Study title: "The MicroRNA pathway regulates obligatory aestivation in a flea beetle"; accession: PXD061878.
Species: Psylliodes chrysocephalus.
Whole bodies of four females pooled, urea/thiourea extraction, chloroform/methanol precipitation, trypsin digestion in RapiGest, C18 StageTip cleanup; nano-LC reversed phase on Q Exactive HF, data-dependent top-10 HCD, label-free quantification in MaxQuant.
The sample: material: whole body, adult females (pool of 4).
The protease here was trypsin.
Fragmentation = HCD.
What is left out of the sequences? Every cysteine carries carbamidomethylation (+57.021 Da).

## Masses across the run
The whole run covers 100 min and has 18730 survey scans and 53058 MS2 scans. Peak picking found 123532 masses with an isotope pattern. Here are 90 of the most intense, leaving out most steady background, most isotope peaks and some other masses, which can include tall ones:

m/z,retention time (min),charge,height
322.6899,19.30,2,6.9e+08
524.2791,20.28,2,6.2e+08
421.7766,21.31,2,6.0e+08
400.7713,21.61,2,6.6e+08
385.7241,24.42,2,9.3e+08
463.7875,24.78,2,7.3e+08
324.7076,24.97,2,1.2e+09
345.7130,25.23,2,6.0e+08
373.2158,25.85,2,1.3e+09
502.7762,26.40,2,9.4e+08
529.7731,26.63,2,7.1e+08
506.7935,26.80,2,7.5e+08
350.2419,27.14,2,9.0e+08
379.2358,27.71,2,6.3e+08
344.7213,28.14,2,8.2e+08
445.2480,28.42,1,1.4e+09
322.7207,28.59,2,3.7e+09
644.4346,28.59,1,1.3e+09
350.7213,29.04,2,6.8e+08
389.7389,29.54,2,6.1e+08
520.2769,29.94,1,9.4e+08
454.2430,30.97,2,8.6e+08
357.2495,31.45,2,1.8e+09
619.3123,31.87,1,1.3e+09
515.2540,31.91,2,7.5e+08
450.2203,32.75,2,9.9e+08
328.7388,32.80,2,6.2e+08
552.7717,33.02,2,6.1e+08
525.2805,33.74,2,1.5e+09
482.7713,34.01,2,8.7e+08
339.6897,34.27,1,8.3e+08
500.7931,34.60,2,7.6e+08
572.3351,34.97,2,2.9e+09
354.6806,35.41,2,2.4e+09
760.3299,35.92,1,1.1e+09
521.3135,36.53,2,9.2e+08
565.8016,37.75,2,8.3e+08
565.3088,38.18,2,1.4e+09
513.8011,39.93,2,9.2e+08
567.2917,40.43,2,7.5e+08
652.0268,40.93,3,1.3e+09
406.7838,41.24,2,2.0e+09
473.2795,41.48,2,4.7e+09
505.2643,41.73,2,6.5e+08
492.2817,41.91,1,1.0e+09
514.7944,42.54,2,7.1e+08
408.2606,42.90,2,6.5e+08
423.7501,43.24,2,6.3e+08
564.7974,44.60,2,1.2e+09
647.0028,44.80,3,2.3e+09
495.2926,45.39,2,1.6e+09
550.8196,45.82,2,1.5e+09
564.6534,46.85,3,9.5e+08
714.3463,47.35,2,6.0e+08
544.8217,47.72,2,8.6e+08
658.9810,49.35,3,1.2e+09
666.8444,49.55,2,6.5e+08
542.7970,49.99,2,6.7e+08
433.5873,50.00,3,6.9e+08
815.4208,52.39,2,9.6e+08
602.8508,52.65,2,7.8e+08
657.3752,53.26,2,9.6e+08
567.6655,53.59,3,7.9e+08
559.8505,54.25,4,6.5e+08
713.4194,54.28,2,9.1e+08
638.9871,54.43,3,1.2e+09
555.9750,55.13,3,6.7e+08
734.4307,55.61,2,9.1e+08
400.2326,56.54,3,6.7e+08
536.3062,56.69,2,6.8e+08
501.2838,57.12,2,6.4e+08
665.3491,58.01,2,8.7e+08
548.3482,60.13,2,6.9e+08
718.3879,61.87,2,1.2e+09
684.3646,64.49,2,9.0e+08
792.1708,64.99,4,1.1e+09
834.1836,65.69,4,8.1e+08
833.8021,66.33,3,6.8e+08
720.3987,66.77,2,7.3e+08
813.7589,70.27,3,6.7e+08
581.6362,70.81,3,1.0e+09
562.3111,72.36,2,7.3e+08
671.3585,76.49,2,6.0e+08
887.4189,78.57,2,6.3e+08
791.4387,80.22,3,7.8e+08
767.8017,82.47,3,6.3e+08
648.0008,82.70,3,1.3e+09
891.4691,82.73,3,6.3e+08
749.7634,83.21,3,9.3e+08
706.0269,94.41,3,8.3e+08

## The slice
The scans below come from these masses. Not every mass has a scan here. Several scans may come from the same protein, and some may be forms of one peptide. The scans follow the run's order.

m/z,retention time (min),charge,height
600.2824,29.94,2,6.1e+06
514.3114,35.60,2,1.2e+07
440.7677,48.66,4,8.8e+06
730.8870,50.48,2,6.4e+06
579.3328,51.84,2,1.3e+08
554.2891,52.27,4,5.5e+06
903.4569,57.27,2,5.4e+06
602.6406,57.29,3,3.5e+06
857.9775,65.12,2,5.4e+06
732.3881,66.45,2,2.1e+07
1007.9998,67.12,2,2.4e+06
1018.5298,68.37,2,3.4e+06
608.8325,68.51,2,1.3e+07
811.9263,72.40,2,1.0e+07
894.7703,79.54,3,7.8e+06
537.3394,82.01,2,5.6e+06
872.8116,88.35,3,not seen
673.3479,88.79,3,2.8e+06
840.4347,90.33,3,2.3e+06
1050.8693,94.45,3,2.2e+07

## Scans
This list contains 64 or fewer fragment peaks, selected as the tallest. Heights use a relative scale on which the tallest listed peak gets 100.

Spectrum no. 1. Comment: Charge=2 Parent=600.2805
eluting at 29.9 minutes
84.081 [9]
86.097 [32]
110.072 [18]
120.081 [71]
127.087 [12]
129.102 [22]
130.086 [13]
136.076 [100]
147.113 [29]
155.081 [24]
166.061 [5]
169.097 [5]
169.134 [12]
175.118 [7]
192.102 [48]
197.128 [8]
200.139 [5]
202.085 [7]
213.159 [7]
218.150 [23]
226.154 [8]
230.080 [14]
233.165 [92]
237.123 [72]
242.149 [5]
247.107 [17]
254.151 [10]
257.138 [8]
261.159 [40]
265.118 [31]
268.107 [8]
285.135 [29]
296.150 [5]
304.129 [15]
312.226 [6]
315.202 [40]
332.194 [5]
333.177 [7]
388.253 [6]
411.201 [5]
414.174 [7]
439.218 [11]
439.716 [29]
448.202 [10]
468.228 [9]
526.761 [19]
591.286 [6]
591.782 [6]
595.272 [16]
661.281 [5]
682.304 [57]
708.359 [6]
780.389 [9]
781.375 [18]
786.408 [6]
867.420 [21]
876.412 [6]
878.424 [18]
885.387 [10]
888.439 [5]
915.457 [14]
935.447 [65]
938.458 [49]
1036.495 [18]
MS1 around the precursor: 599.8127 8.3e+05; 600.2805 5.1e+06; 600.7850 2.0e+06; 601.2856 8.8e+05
Candidate sequences:
  YTGPVSFDDAK | near certain
Labelled peaks: [(136.076, "immonium Y"), (237.123, "a2"), (120.081, "immonium F"), (935.447, "y9"), (682.304, "y6"), (265.118, "b2"), (439.716, "y8^2+"), (147.113, "y1"), (155.081, "GP internal"), (218.150, "y2"), (129.102, "y1-18"), (1036.495, "y10"), (878.424, "y8"), (781.375, "y7"), (247.107, "b2-18"), (595.272, "y5"), (304.129, "b3-18"), (130.086, "y1-17"), (169.134, "PV-28 internal"), (127.087, "GP-28 internal"), (254.151, "GPV internal"), (448.202, "y4"), (84.081, "immonium K-17"), (468.228, "y9^2+"), (197.128, "PV internal"), (333.177, "y3"), (200.139, "y2-18"), (661.281, "PVSFDD internal")]
Likely also present: FLASGNGLYEK [z=2] - b2 261.159, b3 332.194, y3 439.218, y7 780.389, y8 867.420, y9 938.458

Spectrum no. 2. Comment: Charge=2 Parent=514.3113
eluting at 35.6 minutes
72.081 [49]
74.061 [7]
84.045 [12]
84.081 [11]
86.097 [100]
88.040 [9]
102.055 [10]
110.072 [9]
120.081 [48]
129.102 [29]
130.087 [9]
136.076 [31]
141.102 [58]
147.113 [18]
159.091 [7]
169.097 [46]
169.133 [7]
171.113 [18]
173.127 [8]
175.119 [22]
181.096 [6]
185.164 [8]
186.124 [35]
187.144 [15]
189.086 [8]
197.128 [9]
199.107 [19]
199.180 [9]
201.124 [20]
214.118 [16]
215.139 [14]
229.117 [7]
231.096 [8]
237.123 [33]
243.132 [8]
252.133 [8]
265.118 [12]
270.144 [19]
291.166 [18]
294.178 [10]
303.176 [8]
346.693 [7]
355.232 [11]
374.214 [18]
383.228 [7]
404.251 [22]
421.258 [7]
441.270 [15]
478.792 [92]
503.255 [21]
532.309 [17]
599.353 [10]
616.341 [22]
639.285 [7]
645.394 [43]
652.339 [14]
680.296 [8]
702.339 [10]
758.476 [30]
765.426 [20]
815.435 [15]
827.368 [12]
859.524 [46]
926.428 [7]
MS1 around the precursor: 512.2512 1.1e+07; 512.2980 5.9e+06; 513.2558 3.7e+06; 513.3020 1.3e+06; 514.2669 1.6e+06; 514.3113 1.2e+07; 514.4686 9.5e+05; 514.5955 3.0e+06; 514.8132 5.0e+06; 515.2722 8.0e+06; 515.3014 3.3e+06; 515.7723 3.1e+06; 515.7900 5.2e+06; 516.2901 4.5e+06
Candidate sequences:
  APTLLQIGSK | near certain
Labelled peaks: [(86.097, "immonium L/I"), (478.792, "y9^2+"), (141.102, "a2"), (169.097, "b2"), (859.524, "y8"), (645.394, "y6"), (758.476, "y7"), (129.102, "y1-18"), (404.251, "y4"), (199.107, "PT internal"), (270.144, "b3"), (171.113, "IG internal"), (291.166, "y3"), (147.113, "y1"), (532.309, "y5"), (187.144, "TL-28 internal"), (215.139, "TL internal"), (84.045, "immonium Q-17"), (84.081, "immonium K-17"), (355.232, "a4"), (130.087, "y1-17"), (197.128, "TL-18 internal"), (252.133, "b3-18"), (74.061, "immonium T"), (421.258, "y8-18^2+"), (383.228, "b4"), (181.096, "PT-18 internal")]

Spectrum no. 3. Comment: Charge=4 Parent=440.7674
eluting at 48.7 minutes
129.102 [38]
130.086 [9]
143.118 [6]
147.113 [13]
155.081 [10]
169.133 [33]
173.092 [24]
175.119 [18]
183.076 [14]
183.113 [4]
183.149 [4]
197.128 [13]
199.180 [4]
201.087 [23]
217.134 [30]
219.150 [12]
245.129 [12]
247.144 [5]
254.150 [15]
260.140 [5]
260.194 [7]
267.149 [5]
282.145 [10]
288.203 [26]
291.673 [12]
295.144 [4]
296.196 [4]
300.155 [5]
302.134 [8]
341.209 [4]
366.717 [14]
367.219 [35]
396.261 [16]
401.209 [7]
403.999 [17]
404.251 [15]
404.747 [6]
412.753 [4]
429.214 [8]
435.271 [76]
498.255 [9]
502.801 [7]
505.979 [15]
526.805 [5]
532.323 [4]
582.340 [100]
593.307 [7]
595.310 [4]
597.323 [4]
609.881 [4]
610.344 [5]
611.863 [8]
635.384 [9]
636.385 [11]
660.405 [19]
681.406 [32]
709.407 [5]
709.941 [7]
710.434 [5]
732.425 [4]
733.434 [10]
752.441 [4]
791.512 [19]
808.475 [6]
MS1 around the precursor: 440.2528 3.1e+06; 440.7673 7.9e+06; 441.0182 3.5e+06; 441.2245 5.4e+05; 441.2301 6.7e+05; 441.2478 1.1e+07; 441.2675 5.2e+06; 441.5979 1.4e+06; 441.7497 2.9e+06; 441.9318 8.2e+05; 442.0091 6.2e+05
Candidate sequences:
  FPPVTAEVKPLAHLLK | very likely
Labelled peaks: [(129.102, "y1-18"), (217.134, "a2"), (791.512, "y7"), (660.405, "y12^2+"), (403.999, "y15^4+"), (396.261, "y7^2+"), (404.251, "y15^4+ 13C"), (505.979, "y14^3+"), (147.113, "y1"), (245.129, "b2"), (130.086, "y1-17"), (709.941, "y13^2+"), (260.194, "y2"), (609.881, "y11^2+")]
Likely also present: EAVFFLR [z=2] - y1 175.119, b2 201.087, y2 288.203, b3 300.155, y3 435.271, y4 582.340, y5 681.406, y6 752.441

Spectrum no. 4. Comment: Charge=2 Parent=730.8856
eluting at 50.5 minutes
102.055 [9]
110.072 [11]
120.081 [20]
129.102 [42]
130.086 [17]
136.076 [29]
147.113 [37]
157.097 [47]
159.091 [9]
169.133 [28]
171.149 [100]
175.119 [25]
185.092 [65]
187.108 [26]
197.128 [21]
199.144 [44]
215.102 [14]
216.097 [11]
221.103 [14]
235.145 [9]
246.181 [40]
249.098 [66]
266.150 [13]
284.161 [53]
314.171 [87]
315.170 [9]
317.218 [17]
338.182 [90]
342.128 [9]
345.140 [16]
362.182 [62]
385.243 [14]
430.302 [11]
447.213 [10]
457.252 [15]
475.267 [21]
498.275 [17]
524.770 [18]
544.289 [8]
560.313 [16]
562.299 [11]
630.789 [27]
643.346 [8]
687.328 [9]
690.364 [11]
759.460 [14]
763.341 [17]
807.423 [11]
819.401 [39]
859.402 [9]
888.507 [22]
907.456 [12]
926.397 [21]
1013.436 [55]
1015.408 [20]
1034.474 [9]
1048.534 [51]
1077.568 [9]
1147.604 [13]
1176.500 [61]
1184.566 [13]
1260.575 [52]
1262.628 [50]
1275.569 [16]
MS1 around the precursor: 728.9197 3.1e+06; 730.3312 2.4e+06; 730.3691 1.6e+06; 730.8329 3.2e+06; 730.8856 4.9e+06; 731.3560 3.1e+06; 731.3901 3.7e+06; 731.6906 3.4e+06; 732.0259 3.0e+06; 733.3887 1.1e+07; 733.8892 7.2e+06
Candidate sequences:
  VVDVCEDTLLAVK | near certain
Labelled peaks: [(171.149, "a2"), (314.171, "b3"), (1048.534, "y9"), (1262.628, "y11"), (199.144, "b2"), (129.102, "y1-18"), (246.181, "y2"), (147.113, "y1"), (888.507, "y8"), (524.770, "y9^2+"), (130.086, "y1-17"), (317.218, "y3"), (759.460, "y7"), (1147.604, "y10"), (430.302, "y4"), (102.055, "immonium E")]

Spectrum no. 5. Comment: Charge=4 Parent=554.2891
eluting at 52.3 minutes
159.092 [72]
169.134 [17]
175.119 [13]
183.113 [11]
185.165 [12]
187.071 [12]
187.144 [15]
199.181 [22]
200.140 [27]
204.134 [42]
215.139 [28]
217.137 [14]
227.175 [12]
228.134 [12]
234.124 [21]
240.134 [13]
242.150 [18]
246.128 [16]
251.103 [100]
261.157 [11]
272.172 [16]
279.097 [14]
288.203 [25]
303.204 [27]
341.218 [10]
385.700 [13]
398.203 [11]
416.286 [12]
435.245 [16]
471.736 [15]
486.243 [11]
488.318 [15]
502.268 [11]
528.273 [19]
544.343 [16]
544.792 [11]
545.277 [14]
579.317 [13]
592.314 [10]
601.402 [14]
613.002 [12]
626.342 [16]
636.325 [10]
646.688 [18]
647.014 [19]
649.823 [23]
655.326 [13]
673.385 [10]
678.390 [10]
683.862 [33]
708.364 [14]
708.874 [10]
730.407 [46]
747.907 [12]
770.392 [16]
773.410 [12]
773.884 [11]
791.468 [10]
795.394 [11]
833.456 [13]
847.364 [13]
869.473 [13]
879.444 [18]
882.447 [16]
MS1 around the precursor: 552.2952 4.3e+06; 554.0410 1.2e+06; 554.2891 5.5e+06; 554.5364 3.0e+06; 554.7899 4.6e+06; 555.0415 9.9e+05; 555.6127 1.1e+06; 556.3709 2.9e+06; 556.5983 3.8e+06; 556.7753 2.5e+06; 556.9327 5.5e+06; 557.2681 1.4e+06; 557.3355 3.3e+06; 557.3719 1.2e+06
Candidate sequences:
  TKGEEHLFIQDWGEQLVGK | very likely
Labelled peaks: [(159.092, "immonium W"), (730.407, "y7"), (204.134, "y2"), (303.204, "y3"), (649.823, "b11^2+"), (528.273, "b9^2+"), (544.343, "y5"), (471.736, "b8^2+"), (416.286, "y4"), (795.394, "b7"), (398.203, "b7^2+"), (341.218, "QLV internal"), (592.314, "b10^2+"), (673.385, "y6")]

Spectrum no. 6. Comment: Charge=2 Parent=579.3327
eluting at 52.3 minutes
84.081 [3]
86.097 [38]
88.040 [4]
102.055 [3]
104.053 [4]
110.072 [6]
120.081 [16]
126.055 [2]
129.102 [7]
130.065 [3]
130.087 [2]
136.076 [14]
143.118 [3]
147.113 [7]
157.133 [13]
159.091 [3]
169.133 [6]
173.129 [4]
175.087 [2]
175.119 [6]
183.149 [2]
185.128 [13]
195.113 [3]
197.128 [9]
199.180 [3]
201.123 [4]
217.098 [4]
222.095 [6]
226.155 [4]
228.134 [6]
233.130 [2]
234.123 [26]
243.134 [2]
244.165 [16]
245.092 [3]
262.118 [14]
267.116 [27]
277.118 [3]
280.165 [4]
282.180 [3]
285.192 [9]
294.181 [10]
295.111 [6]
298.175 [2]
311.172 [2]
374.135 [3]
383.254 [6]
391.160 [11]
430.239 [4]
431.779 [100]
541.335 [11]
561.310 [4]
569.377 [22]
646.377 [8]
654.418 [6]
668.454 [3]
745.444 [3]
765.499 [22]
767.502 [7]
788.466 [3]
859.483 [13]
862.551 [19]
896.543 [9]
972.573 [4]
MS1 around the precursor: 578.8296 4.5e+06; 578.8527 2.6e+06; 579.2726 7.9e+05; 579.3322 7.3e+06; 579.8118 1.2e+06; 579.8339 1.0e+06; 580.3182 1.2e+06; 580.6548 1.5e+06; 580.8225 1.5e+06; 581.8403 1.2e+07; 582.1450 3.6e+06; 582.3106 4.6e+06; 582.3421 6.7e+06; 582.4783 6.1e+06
Candidate sequences:
  NFEILPTVPK | near certain
Labelled peaks: [(86.097, "immonium L/I"), (234.123, "a2"), (244.165, "y2"), (120.081, "immonium F"), (262.118, "b2"), (541.335, "y5"), (391.160, "b3"), (896.543, "y8"), (129.102, "y1-18"), (147.113, "y1"), (767.502, "y7"), (654.418, "y6"), (280.165, "PTV-18 internal"), (226.155, "y2-18"), (84.081, "immonium K-17"), (102.055, "immonium E"), (245.092, "b2-17"), (374.135, "b3-17"), (298.175, "PTV internal"), (130.087, "y1-17")]
Likely also present: ALINVGESLIK [z=2] - b2 185.128, y6 646.377, y7 745.444, y8 859.483, y9 972.573

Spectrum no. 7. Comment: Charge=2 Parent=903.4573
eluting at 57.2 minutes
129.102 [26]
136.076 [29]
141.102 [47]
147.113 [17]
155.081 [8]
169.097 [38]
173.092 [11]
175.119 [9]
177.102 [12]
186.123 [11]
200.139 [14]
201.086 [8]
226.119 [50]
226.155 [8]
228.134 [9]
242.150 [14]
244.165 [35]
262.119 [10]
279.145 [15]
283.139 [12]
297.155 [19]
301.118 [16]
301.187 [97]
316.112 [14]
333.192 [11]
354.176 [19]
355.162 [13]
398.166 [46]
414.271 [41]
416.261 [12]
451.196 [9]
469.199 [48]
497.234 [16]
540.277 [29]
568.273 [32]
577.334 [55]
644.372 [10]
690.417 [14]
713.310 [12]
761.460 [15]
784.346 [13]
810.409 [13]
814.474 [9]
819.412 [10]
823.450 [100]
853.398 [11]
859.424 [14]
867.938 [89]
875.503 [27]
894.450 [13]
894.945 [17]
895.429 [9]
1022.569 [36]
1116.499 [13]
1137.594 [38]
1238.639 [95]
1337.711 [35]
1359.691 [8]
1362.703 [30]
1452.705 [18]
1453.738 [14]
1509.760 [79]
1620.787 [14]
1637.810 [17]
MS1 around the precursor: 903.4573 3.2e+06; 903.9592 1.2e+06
Candidate sequences:
  APQGDVTDFNAIYIGPK | near certain
Labelled peaks: [(301.187, "y3"), (1238.639, "y11"), (867.938, "y16^2+"), (1509.760, "y14"), (577.334, "y5"), (226.119, "PQ internal"), (469.199, "b5"), (141.102, "a2"), (398.166, "PQGD internal"), (414.271, "y4"), (1137.594, "y10"), (169.097, "b2"), (1022.569, "y9"), (1337.711, "y12"), (244.165, "y2"), (568.273, "b6"), (540.277, "a6"), (136.076, "immonium Y"), (875.503, "y8"), (129.102, "y1-18"), (354.176, "b4"), (297.155, "b3"), (147.113, "y1"), (1637.810, "y15"), (894.945, "prec-17^2+"), (497.234, "PQGDV internal"), (761.460, "y7"), (279.145, "b3-18"), (1620.787, "y15-17"), (859.424, "y16-17^2+"), (690.417, "y6"), (810.409, "y15-18^2+"), (1116.499, "b11"), (784.346, "b8"), (894.450, "prec-18^2+"), (283.139, "PQG internal"), (819.412, "y15^2+"), (262.119, "FN internal"), (451.196, "b5-18"), (155.081, "GP internal"), (226.155, "y2-18")]

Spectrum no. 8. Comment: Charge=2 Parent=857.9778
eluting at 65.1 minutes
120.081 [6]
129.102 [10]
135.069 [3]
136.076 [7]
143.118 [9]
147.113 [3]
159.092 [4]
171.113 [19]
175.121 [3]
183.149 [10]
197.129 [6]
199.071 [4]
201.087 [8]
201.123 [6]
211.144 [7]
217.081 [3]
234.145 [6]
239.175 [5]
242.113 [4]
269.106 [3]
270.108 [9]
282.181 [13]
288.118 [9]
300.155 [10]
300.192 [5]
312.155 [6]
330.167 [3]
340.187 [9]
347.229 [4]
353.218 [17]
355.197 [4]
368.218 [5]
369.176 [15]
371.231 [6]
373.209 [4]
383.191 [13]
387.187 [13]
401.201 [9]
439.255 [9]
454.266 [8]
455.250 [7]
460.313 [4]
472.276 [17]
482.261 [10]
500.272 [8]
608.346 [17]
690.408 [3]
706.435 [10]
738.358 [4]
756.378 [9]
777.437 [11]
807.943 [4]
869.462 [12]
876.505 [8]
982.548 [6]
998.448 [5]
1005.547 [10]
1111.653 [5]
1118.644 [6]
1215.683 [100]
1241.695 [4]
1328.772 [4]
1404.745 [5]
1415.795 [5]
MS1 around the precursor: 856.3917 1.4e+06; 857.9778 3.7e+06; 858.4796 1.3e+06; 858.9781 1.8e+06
Candidate sequences:
  VAESLPLEVSTEIISK | near certain
Labelled peaks: [(1215.683, "y11"), (171.113, "b2"), (608.346, "y11^2+"), (472.276, "a5"), (369.176, "b4-18"), (387.187, "b4"), (777.437, "y7"), (183.149, "LP-28 internal"), (300.155, "b3"), (129.102, "y1-18"), (482.261, "b5-18"), (1005.547, "y9"), (288.118, "AES internal"), (270.108, "AES-18 internal"), (143.118, "a2"), (340.187, "PLE internal"), (439.255, "PLEV internal"), (401.201, "AESL internal"), (201.087, "AE internal"), (500.272, "b5"), (876.505, "y8"), (211.144, "LP internal"), (1118.644, "y10"), (312.155, "ESL-18 internal"), (234.145, "y2"), (201.123, "SL internal"), (1415.795, "y13"), (347.229, "y3"), (199.071, "ES-18 internal"), (1328.772, "y12"), (460.313, "y4"), (330.167, "ESL internal"), (147.113, "y1"), (217.081, "ES internal"), (690.408, "y6")]

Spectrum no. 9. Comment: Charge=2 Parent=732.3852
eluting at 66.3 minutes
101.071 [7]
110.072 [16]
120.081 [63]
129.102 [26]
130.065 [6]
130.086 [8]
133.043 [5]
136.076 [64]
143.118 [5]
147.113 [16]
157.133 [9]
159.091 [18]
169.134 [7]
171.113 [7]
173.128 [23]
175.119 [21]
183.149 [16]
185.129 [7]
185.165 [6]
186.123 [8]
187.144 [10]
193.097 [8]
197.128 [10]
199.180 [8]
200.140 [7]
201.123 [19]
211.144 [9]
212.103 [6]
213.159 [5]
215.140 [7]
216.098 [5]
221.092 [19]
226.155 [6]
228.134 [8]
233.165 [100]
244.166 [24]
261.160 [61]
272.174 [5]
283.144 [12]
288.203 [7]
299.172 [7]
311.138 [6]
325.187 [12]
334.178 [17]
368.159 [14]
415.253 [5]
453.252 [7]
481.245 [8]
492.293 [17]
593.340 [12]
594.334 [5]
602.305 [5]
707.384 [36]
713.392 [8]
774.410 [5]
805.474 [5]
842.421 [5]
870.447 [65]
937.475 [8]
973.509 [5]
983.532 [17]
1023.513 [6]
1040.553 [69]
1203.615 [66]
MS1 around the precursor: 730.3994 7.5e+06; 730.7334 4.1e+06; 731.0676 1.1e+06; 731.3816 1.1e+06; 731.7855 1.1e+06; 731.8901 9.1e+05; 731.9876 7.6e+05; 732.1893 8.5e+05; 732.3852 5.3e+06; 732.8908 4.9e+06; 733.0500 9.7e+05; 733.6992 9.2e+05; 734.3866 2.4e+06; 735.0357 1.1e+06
Candidate sequences:
  LFYGLYNTGFIR | near certain
Labelled peaks: [(233.165, "a2"), (1040.553, "y9"), (1203.615, "y10"), (870.447, "y7"), (136.076, "immonium Y"), (120.081, "immonium F"), (261.160, "b2"), (707.384, "y6"), (175.119, "y1"), (221.092, "YG internal"), (983.532, "y8"), (334.178, "YGL internal"), (492.293, "y4"), (368.159, "FYG internal"), (593.340, "y5"), (283.144, "FY-28 internal"), (481.245, "b4"), (193.097, "YG-28 internal"), (453.252, "a4"), (171.113, "GL internal"), (288.203, "y2"), (311.138, "FY internal"), (143.118, "GL-28 internal"), (216.098, "NT internal"), (594.334, "b5")]

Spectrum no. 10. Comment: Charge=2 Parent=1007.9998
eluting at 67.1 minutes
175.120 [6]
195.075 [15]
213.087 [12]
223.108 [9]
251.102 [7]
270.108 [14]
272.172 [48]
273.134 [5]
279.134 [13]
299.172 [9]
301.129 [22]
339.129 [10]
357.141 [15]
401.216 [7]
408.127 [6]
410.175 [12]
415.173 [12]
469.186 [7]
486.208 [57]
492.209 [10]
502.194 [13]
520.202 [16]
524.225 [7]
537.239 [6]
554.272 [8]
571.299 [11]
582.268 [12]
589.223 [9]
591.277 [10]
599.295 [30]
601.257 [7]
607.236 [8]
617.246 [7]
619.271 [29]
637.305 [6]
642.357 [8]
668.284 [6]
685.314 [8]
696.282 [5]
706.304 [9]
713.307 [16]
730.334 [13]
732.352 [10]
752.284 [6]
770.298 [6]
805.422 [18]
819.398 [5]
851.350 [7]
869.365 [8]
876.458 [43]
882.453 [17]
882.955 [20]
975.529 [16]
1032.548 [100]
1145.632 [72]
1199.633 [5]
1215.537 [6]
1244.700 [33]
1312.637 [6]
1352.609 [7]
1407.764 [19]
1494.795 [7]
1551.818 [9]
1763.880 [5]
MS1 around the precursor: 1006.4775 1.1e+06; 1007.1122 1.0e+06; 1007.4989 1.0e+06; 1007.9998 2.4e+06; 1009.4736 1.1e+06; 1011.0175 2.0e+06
Candidate sequences:
  YSPDGSYVIGVAYQLEPR picked at isotope +1 | near certain
Labelled peaks: [(1032.548, "y9"), (1145.632, "y10"), (272.172, "y2"), (876.458, "y7"), (1244.700, "y11"), (619.271, "PDGSYV internal"), (882.955, "y16^2+ 13C"), (1407.764, "y12"), (805.422, "y6"), (882.453, "y16^2+"), (975.529, "y8"), (520.202, "b5"), (357.141, "SPDG internal"), (270.108, "PDG internal"), (502.194, "b5-18"), (213.087, "PD internal"), (492.209, "a5"), (1551.818, "y14"), (589.223, "b6-18"), (223.108, "a2"), (642.357, "y5"), (607.236, "b6"), (869.365, "b8"), (401.216, "y3"), (1494.795, "y13"), (851.350, "b8-18"), (251.102, "b2"), (175.120, "y1"), (752.284, "b7-18"), (770.298, "b7")]

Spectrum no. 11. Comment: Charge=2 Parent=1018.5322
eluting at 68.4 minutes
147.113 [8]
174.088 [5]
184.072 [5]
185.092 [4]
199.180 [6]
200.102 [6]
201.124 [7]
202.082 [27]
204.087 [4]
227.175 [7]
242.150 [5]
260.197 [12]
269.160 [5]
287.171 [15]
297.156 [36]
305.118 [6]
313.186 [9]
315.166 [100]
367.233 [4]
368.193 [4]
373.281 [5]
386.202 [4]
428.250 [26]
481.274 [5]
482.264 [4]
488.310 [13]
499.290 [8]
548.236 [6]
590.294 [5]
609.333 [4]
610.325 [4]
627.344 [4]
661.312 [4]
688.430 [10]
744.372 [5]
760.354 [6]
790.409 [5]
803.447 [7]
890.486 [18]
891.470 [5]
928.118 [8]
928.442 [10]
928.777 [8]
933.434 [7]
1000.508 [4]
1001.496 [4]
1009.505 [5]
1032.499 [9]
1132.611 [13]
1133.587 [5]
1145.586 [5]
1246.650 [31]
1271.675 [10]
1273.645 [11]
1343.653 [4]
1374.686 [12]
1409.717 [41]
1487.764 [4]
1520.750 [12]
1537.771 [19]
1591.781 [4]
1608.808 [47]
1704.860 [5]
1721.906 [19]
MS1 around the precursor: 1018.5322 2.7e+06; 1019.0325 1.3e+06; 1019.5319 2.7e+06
Candidate sequences:
  NSIIAQYNIESDTVDILK | near certain
Labelled peaks: [(315.166, "b3"), (1608.808, "y14"), (1409.717, "y12"), (297.156, "b3-18"), (1246.650, "y11"), (202.082, "b2"), (428.250, "b4"), (1721.906, "y15"), (1537.771, "y13"), (890.486, "y8"), (287.171, "a3"), (488.310, "y4"), (1132.611, "y10"), (1520.750, "y13-17"), (260.197, "y2"), (688.430, "y6"), (313.186, "IAQ internal"), (147.113, "y1"), (499.290, "b5"), (201.124, "SI internal"), (227.175, "II internal"), (803.447, "y7"), (199.180, "II-28 internal"), (200.102, "AQ internal"), (373.281, "y3"), (1704.860, "y15-17"), (481.274, "b5-18"), (174.088, "a2"), (184.072, "b2-18"), (790.409, "b7"), (610.325, "b6-17"), (482.264, "b5-17"), (1000.508, "b9-17"), (609.333, "b6-18"), (627.344, "b6"), (1591.781, "y14-17")]
Likely also present: SPFTDLTGAIVSHQWYGR [z=2] - b2 185.092, b5 548.236, y7 933.434, y8 1032.499, y9 1145.586, y11 1273.645, y12 1374.686

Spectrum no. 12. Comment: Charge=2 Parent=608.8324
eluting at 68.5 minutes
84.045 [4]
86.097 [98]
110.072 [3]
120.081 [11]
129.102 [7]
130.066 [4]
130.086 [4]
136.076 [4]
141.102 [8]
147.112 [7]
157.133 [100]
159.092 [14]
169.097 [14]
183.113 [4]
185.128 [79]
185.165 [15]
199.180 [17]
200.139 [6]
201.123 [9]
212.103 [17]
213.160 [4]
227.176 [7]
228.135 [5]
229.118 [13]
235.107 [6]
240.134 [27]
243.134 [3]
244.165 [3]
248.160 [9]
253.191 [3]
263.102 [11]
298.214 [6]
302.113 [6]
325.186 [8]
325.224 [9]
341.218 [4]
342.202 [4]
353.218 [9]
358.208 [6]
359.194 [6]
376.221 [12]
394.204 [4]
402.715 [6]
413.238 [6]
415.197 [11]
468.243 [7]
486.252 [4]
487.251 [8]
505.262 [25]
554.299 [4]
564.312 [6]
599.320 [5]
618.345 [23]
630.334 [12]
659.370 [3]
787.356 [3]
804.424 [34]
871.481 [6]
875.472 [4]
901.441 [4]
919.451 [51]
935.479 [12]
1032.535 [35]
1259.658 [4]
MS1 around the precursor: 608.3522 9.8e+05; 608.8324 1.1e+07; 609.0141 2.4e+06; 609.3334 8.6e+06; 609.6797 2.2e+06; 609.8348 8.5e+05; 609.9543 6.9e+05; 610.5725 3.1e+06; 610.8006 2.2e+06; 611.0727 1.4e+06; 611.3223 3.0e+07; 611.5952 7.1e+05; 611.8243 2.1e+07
Candidate sequences:
  ALLDWLEQTK | near certain
Labelled peaks: [(157.133, "a2"), (86.097, "immonium L/I"), (185.128, "b2"), (919.451, "y7"), (1032.535, "y8"), (804.424, "y6"), (505.262, "y4"), (618.345, "y5"), (199.180, "LL-28 internal"), (159.092, "immonium W"), (229.118, "LD internal"), (376.221, "y3"), (415.197, "LDW internal"), (201.123, "LD-28 internal"), (248.160, "y2"), (487.251, "y4-18"), (147.112, "y1"), (129.102, "y1-18"), (227.176, "LL internal"), (564.312, "y9-18^2+"), (302.113, "DW internal"), (359.194, "y3-17"), (298.214, "b3"), (358.208, "y3-18"), (413.238, "b4"), (402.715, "y6^2+"), (599.320, "b5"), (394.204, "y6-17^2+"), (342.202, "LLD internal"), (130.086, "y1-17"), (84.045, "immonium E-18"), (901.441, "y7-18"), (243.134, "LE internal")]

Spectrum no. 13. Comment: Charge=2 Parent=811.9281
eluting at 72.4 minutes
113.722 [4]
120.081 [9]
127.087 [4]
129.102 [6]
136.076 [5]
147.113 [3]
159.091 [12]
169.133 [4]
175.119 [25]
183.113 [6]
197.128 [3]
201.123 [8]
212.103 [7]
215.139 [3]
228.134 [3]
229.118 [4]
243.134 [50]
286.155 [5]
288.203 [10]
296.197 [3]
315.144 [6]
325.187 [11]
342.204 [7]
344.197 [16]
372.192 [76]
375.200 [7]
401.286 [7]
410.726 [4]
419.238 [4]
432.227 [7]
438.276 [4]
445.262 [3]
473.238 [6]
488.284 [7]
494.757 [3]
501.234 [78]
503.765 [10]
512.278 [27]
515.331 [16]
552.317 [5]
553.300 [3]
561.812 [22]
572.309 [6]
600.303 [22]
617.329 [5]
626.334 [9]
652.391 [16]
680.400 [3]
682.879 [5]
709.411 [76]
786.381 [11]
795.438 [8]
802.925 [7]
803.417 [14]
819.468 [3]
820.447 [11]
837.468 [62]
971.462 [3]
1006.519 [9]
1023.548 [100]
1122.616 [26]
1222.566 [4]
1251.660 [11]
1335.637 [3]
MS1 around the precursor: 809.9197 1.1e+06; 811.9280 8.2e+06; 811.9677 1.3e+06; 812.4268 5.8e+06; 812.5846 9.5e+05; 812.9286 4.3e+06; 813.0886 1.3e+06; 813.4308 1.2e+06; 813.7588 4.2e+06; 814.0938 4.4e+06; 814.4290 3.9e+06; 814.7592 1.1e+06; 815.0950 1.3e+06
Candidate sequences:
  (pyro)-QFLEVWQGHNLIR | near certain
Labelled peaks: [(1023.548, "y8"), (501.234, "b4"), (709.411, "y6"), (372.192, "b3"), (837.468, "y7"), (243.134, "LE internal"), (512.278, "y8^2+"), (1122.616, "y9"), (175.119, "y1"), (600.303, "b5"), (561.812, "y9^2+"), (515.331, "y4"), (652.391, "y5"), (344.197, "a3"), (803.417, "prec-17^2+"), (159.091, "immonium W"), (786.381, "b6"), (1251.660, "y10"), (820.447, "y7-17"), (503.765, "y8-17^2+"), (288.203, "y2"), (626.334, "y10^2+"), (120.081, "immonium F"), (1006.519, "y8-17"), (201.123, "EV-28 internal"), (401.286, "y3"), (802.925, "prec-18^2+"), (342.204, "LEV internal"), (473.238, "a4"), (572.309, "a5"), (315.144, "WQ internal"), (682.879, "y11^2+"), (617.329, "y10-18^2+"), (286.155, "VW internal"), (229.118, "EV internal"), (419.238, "y7^2+"), (1222.566, "b10"), (410.726, "y7-17^2+"), (215.139, "LE-28 internal"), (553.300, "y9-17^2+"), (228.134, "NL internal"), (1335.637, "b11"), (971.462, "b8")]

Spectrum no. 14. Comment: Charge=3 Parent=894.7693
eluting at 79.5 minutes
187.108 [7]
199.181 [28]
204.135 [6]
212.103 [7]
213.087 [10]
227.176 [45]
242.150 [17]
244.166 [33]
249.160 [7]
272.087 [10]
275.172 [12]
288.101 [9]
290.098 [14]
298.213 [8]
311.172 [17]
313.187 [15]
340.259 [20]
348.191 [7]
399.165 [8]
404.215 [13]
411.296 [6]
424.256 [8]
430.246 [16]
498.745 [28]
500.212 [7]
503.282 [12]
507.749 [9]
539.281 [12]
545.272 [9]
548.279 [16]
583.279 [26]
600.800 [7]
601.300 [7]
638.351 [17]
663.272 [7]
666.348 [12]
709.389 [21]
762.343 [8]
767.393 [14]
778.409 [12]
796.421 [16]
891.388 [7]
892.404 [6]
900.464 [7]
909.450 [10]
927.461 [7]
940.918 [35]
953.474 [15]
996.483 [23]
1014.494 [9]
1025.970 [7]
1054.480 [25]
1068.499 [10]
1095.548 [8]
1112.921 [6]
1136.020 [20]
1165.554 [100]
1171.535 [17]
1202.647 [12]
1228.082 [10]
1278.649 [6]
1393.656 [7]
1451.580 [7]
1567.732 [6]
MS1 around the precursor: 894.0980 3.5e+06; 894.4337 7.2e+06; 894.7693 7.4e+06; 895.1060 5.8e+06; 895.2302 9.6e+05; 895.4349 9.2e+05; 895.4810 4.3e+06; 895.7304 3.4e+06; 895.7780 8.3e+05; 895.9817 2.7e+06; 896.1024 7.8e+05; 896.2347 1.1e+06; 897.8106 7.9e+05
Candidate sequences:
  NPVIDVASMSVSSDIPDWTYVEAGK picked at isotope +2 | very likely
  PNVIDVASMSVSSDIPDWTYVEAGK picked at isotope +2 | long shot
Labelled peaks under the best match: [(1165.554, "y10"), (583.279, "y10^2+"), (996.483, "b10-18"), (709.389, "b7"), (638.351, "b6"), (311.172, "b3"), (796.421, "b8"), (953.474, "y8"), (767.393, "y7"), (290.098, "SSD internal"), (404.215, "y4"), (778.409, "b8-18"), (666.348, "y6"), (539.281, "b5"), (503.282, "y5"), (275.172, "y3"), (909.450, "b9-18"), (213.087, "PD internal"), (1068.499, "y9"), (272.087, "SSD-18 internal"), (1014.494, "b10"), (424.256, "b4"), (762.343, "PDWTYV internal"), (399.165, "PDW internal"), (1095.548, "b11-18"), (1393.656, "y12"), (187.108, "y2-17"), (927.461, "b9"), (500.212, "PDWT internal"), (212.103, "b2"), (1278.649, "y11"), (204.135, "y2"), (1567.732, "y14")]

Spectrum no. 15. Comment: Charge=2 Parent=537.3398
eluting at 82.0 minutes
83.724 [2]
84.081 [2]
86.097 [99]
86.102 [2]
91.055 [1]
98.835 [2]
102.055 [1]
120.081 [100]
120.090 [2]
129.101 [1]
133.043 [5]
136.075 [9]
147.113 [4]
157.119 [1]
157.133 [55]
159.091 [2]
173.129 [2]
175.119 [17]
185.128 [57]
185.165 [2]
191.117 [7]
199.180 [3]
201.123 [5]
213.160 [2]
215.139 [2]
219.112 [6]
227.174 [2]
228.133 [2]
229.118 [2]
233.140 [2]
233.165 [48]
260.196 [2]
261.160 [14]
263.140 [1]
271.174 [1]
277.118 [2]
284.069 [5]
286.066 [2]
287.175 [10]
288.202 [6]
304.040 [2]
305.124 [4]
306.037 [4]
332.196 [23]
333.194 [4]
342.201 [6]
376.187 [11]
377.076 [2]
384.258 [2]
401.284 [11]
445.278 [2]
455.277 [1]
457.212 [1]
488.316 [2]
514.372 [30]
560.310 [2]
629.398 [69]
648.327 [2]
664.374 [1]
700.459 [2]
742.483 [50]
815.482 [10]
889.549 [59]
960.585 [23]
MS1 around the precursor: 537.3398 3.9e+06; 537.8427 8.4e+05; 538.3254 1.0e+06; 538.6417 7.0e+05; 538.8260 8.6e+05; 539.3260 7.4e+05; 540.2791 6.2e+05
Candidate sequences:
  LAFLDILLR | near certain
Labelled peaks: [(120.081, "immonium F"), (86.097, "immonium L/I"), (629.398, "y5"), (889.549, "y7"), (185.128, "b2"), (157.133, "a2"), (742.483, "y6"), (233.165, "FL-28 internal"), (514.372, "y4"), (960.585, "y8"), (332.196, "b3"), (175.119, "y1"), (261.160, "FL internal"), (401.284, "y3"), (376.187, "FLD internal"), (191.117, "AF-28 internal"), (288.202, "y2"), (219.112, "AF internal"), (342.201, "LDI internal"), (201.123, "LD-28 internal"), (199.180, "IL-28 internal"), (384.258, "y3-17"), (445.278, "b4"), (227.174, "IL internal"), (560.310, "b5"), (229.118, "LD internal"), (271.174, "y2-17")]

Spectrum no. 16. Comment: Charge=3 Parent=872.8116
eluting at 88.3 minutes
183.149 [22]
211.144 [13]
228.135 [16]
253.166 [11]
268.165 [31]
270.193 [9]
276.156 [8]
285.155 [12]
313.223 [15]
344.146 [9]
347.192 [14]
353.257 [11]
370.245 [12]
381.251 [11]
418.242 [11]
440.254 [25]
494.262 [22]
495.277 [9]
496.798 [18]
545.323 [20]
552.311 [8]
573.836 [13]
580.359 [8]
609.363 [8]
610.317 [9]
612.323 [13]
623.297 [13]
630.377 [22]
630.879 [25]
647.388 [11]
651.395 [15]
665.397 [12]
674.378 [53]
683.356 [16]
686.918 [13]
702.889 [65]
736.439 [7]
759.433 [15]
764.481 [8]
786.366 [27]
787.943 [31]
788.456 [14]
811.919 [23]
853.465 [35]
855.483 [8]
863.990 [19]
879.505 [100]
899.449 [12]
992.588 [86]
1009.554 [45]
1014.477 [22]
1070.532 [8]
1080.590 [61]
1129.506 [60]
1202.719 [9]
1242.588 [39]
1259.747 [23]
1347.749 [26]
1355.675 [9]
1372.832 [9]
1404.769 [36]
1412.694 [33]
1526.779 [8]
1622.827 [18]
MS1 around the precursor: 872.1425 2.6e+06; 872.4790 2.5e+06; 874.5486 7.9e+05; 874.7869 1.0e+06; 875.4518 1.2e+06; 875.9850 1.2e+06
Candidate sequences: no confident match

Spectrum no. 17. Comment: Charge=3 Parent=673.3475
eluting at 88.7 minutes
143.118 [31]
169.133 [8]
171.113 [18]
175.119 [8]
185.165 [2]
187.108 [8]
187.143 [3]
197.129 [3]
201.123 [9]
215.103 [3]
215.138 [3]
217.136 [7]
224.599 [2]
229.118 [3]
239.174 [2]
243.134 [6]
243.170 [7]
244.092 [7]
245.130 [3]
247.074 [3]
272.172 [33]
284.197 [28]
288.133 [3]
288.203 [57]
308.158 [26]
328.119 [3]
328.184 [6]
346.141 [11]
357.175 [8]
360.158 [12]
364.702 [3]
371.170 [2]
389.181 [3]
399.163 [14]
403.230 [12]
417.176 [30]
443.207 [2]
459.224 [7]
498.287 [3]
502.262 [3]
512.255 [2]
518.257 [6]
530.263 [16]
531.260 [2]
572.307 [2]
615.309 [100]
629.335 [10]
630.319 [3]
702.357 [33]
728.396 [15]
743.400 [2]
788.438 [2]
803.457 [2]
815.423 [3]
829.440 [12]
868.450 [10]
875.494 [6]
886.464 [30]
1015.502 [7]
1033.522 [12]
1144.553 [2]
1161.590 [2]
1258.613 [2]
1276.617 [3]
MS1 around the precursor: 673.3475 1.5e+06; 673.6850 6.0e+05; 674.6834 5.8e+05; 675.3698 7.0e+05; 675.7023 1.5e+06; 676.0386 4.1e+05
Candidate sequences:
  GILMDVLDQFGTLPDDIR | near certain
Labelled peaks: [(615.309, "y5"), (288.203, "y2"), (143.118, "a2"), (886.464, "y8"), (284.197, "b3"), (308.158, "y5^2+"), (171.113, "b2"), (530.263, "b5"), (728.396, "y6"), (829.440, "y7"), (360.158, "LMD internal"), (1033.522, "y9"), (403.230, "y3"), (346.141, "MDV internal"), (868.450, "y8-18"), (629.335, "b6"), (201.123, "LD-28 internal"), (187.108, "DV-28 internal"), (357.175, "LDQ internal"), (175.119, "y1"), (244.092, "DQ internal"), (217.136, "LM-28 internal"), (459.224, "LMDV internal"), (518.257, "y4"), (328.184, "DVL internal"), (245.130, "LM internal"), (215.103, "DV internal"), (215.138, "TL internal"), (187.143, "TL-28 internal"), (364.702, "y6^2+"), (229.118, "LD internal"), (247.074, "MD internal"), (197.129, "TL-18 internal"), (1276.617, "y11"), (1161.590, "y10"), (1258.613, "y11-18"), (512.255, "b5-18"), (1144.553, "y10-17")]

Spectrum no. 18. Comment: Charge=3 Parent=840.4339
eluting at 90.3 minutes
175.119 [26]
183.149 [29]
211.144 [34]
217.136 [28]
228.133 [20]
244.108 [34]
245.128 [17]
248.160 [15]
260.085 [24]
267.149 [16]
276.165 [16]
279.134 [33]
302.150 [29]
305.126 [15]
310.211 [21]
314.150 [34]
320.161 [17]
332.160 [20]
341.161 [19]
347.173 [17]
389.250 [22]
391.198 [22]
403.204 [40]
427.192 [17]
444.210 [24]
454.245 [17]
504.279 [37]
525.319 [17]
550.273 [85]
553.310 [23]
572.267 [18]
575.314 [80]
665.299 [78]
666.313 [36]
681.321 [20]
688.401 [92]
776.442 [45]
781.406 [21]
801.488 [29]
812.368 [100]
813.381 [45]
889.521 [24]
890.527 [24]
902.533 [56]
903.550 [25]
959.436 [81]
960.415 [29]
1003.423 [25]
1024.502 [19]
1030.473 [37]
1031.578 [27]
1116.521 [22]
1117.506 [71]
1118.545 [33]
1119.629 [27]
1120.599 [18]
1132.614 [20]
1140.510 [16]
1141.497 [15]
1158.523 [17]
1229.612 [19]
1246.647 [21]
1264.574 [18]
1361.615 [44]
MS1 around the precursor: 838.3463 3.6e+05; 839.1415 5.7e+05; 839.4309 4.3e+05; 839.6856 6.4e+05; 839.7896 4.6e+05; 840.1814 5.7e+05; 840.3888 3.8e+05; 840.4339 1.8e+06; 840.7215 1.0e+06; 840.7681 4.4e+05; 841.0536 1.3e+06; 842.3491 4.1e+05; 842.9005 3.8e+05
Candidate sequences:
  GWPIVGN(deam)GLEFTNTETLLADITR picked at isotope +1 | likely
  GWPIVGNGLEFTN(deam)TETLLADITR picked at isotope +1 | long shot
Labelled peaks under the best match: [(688.401, "y6"), (575.314, "y5"), (902.533, "y8"), (504.279, "y4"), (244.108, "b2"), (801.488, "y7"), (1031.578, "y9"), (175.119, "y1"), (553.310, "b5"), (389.250, "y3"), (1246.647, "y11"), (310.211, "PIV internal"), (1132.614, "y10"), (341.161, "b3"), (1024.502, "b10"), (525.319, "a5"), (454.245, "b4"), (276.165, "y2")]

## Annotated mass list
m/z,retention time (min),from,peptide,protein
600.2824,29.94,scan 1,YTGPVSFDDAK,Vacuolar protein sorting-associated protein VTA1-like protein (A0A9P0CR36)
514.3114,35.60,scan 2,APTLLQIGSK,acylaminoacyl-peptidase (A0A9P0GGJ1)
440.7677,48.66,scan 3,FPPVTAEVKPLAHLLK,Vacuolar protein sorting-associated protein VTA1-like protein (A0A9P0CR36)
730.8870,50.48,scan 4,VVDVCEDTLLAVK,acylaminoacyl-peptidase (A0A9P0GGJ1)
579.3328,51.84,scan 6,NFEILPTVPK,Cytochrome P450 (A0A9P0D028)
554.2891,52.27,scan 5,TKGEEHLFIQDWGEQLVGK,acylaminoacyl-peptidase (A0A9P0GGJ1)
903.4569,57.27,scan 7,APQGDVTDFNAIYIGPK,acylaminoacyl-peptidase (A0A9P0GGJ1)
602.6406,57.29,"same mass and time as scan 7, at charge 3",APQGDVTDFNAIYIGPK,acylaminoacyl-peptidase (A0A9P0GGJ1)
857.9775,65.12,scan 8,VAESLPLEVSTEIISK,acylaminoacyl-peptidase (A0A9P0GGJ1)
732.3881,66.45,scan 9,LFYGLYNTGFIR,acylaminoacyl-peptidase (A0A9P0GGJ1)
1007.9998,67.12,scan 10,YSPDGSYVIGVAYQLEPR picked at isotope +1,acylaminoacyl-peptidase (A0A9P0GGJ1)
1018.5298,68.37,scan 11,NSIIAQYNIESDTVDILK,acylaminoacyl-peptidase (A0A9P0GGJ1)
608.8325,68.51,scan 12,ALLDWLEQTK,Vacuolar protein sorting-associated protein VTA1-like protein (A0A9P0CR36)
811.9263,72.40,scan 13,(pyro)-QFLEVWQGHNLIR,acylaminoacyl-peptidase (A0A9P0GGJ1)
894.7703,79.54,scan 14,NPVIDVASMSVSSDIPDWTYVEAGK picked at isotope +2,acylaminoacyl-peptidase (A0A9P0GGJ1)
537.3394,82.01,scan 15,LAFLDILLR,Cytochrome P450 (A0A9P0D028)
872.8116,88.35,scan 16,unlabelled,-
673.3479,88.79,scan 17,GILMDVLDQFGTLPDDIR,Vacuolar protein sorting-associated protein VTA1-like protein (A0A9P0CR36)
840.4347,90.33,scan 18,GWPIVGN(deam)GLEFTNTETLLADITR picked at isotope +1 (uncertain),Cytochrome P450 (A0A9P0D028)
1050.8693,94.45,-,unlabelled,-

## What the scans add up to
- Scans 1, 3, 12 and 17: 4 peptides of Vacuolar protein sorting-associated protein VTA1-like protein (PSYICH_LOCUS6112, A0A9P0CR36). These scans cover residues 4-19, 61-70, 121-138 and 195-205 of its 337 residues.
- Scans 2, 4, 5, 7, 8, 9, 10, 11, 13 and 14: 10 peptides of acylaminoacyl-peptidase (PSYICH_LOCUS15112, A0A9P0GGJ1). These scans cover residues 61-76, 94-106, 171-189, 191-208, 221-238, 331-342, 385-397, 446-462, 581-605 and 635-644 of its 703 residues.
- Scans 6, 15 and 18: 3 peptides of Cytochrome P450 (PSYICH_LOCUS9079, A0A9P0D028). These scans cover residues 38-60, 272-280 and 461-470 of its 496 residues.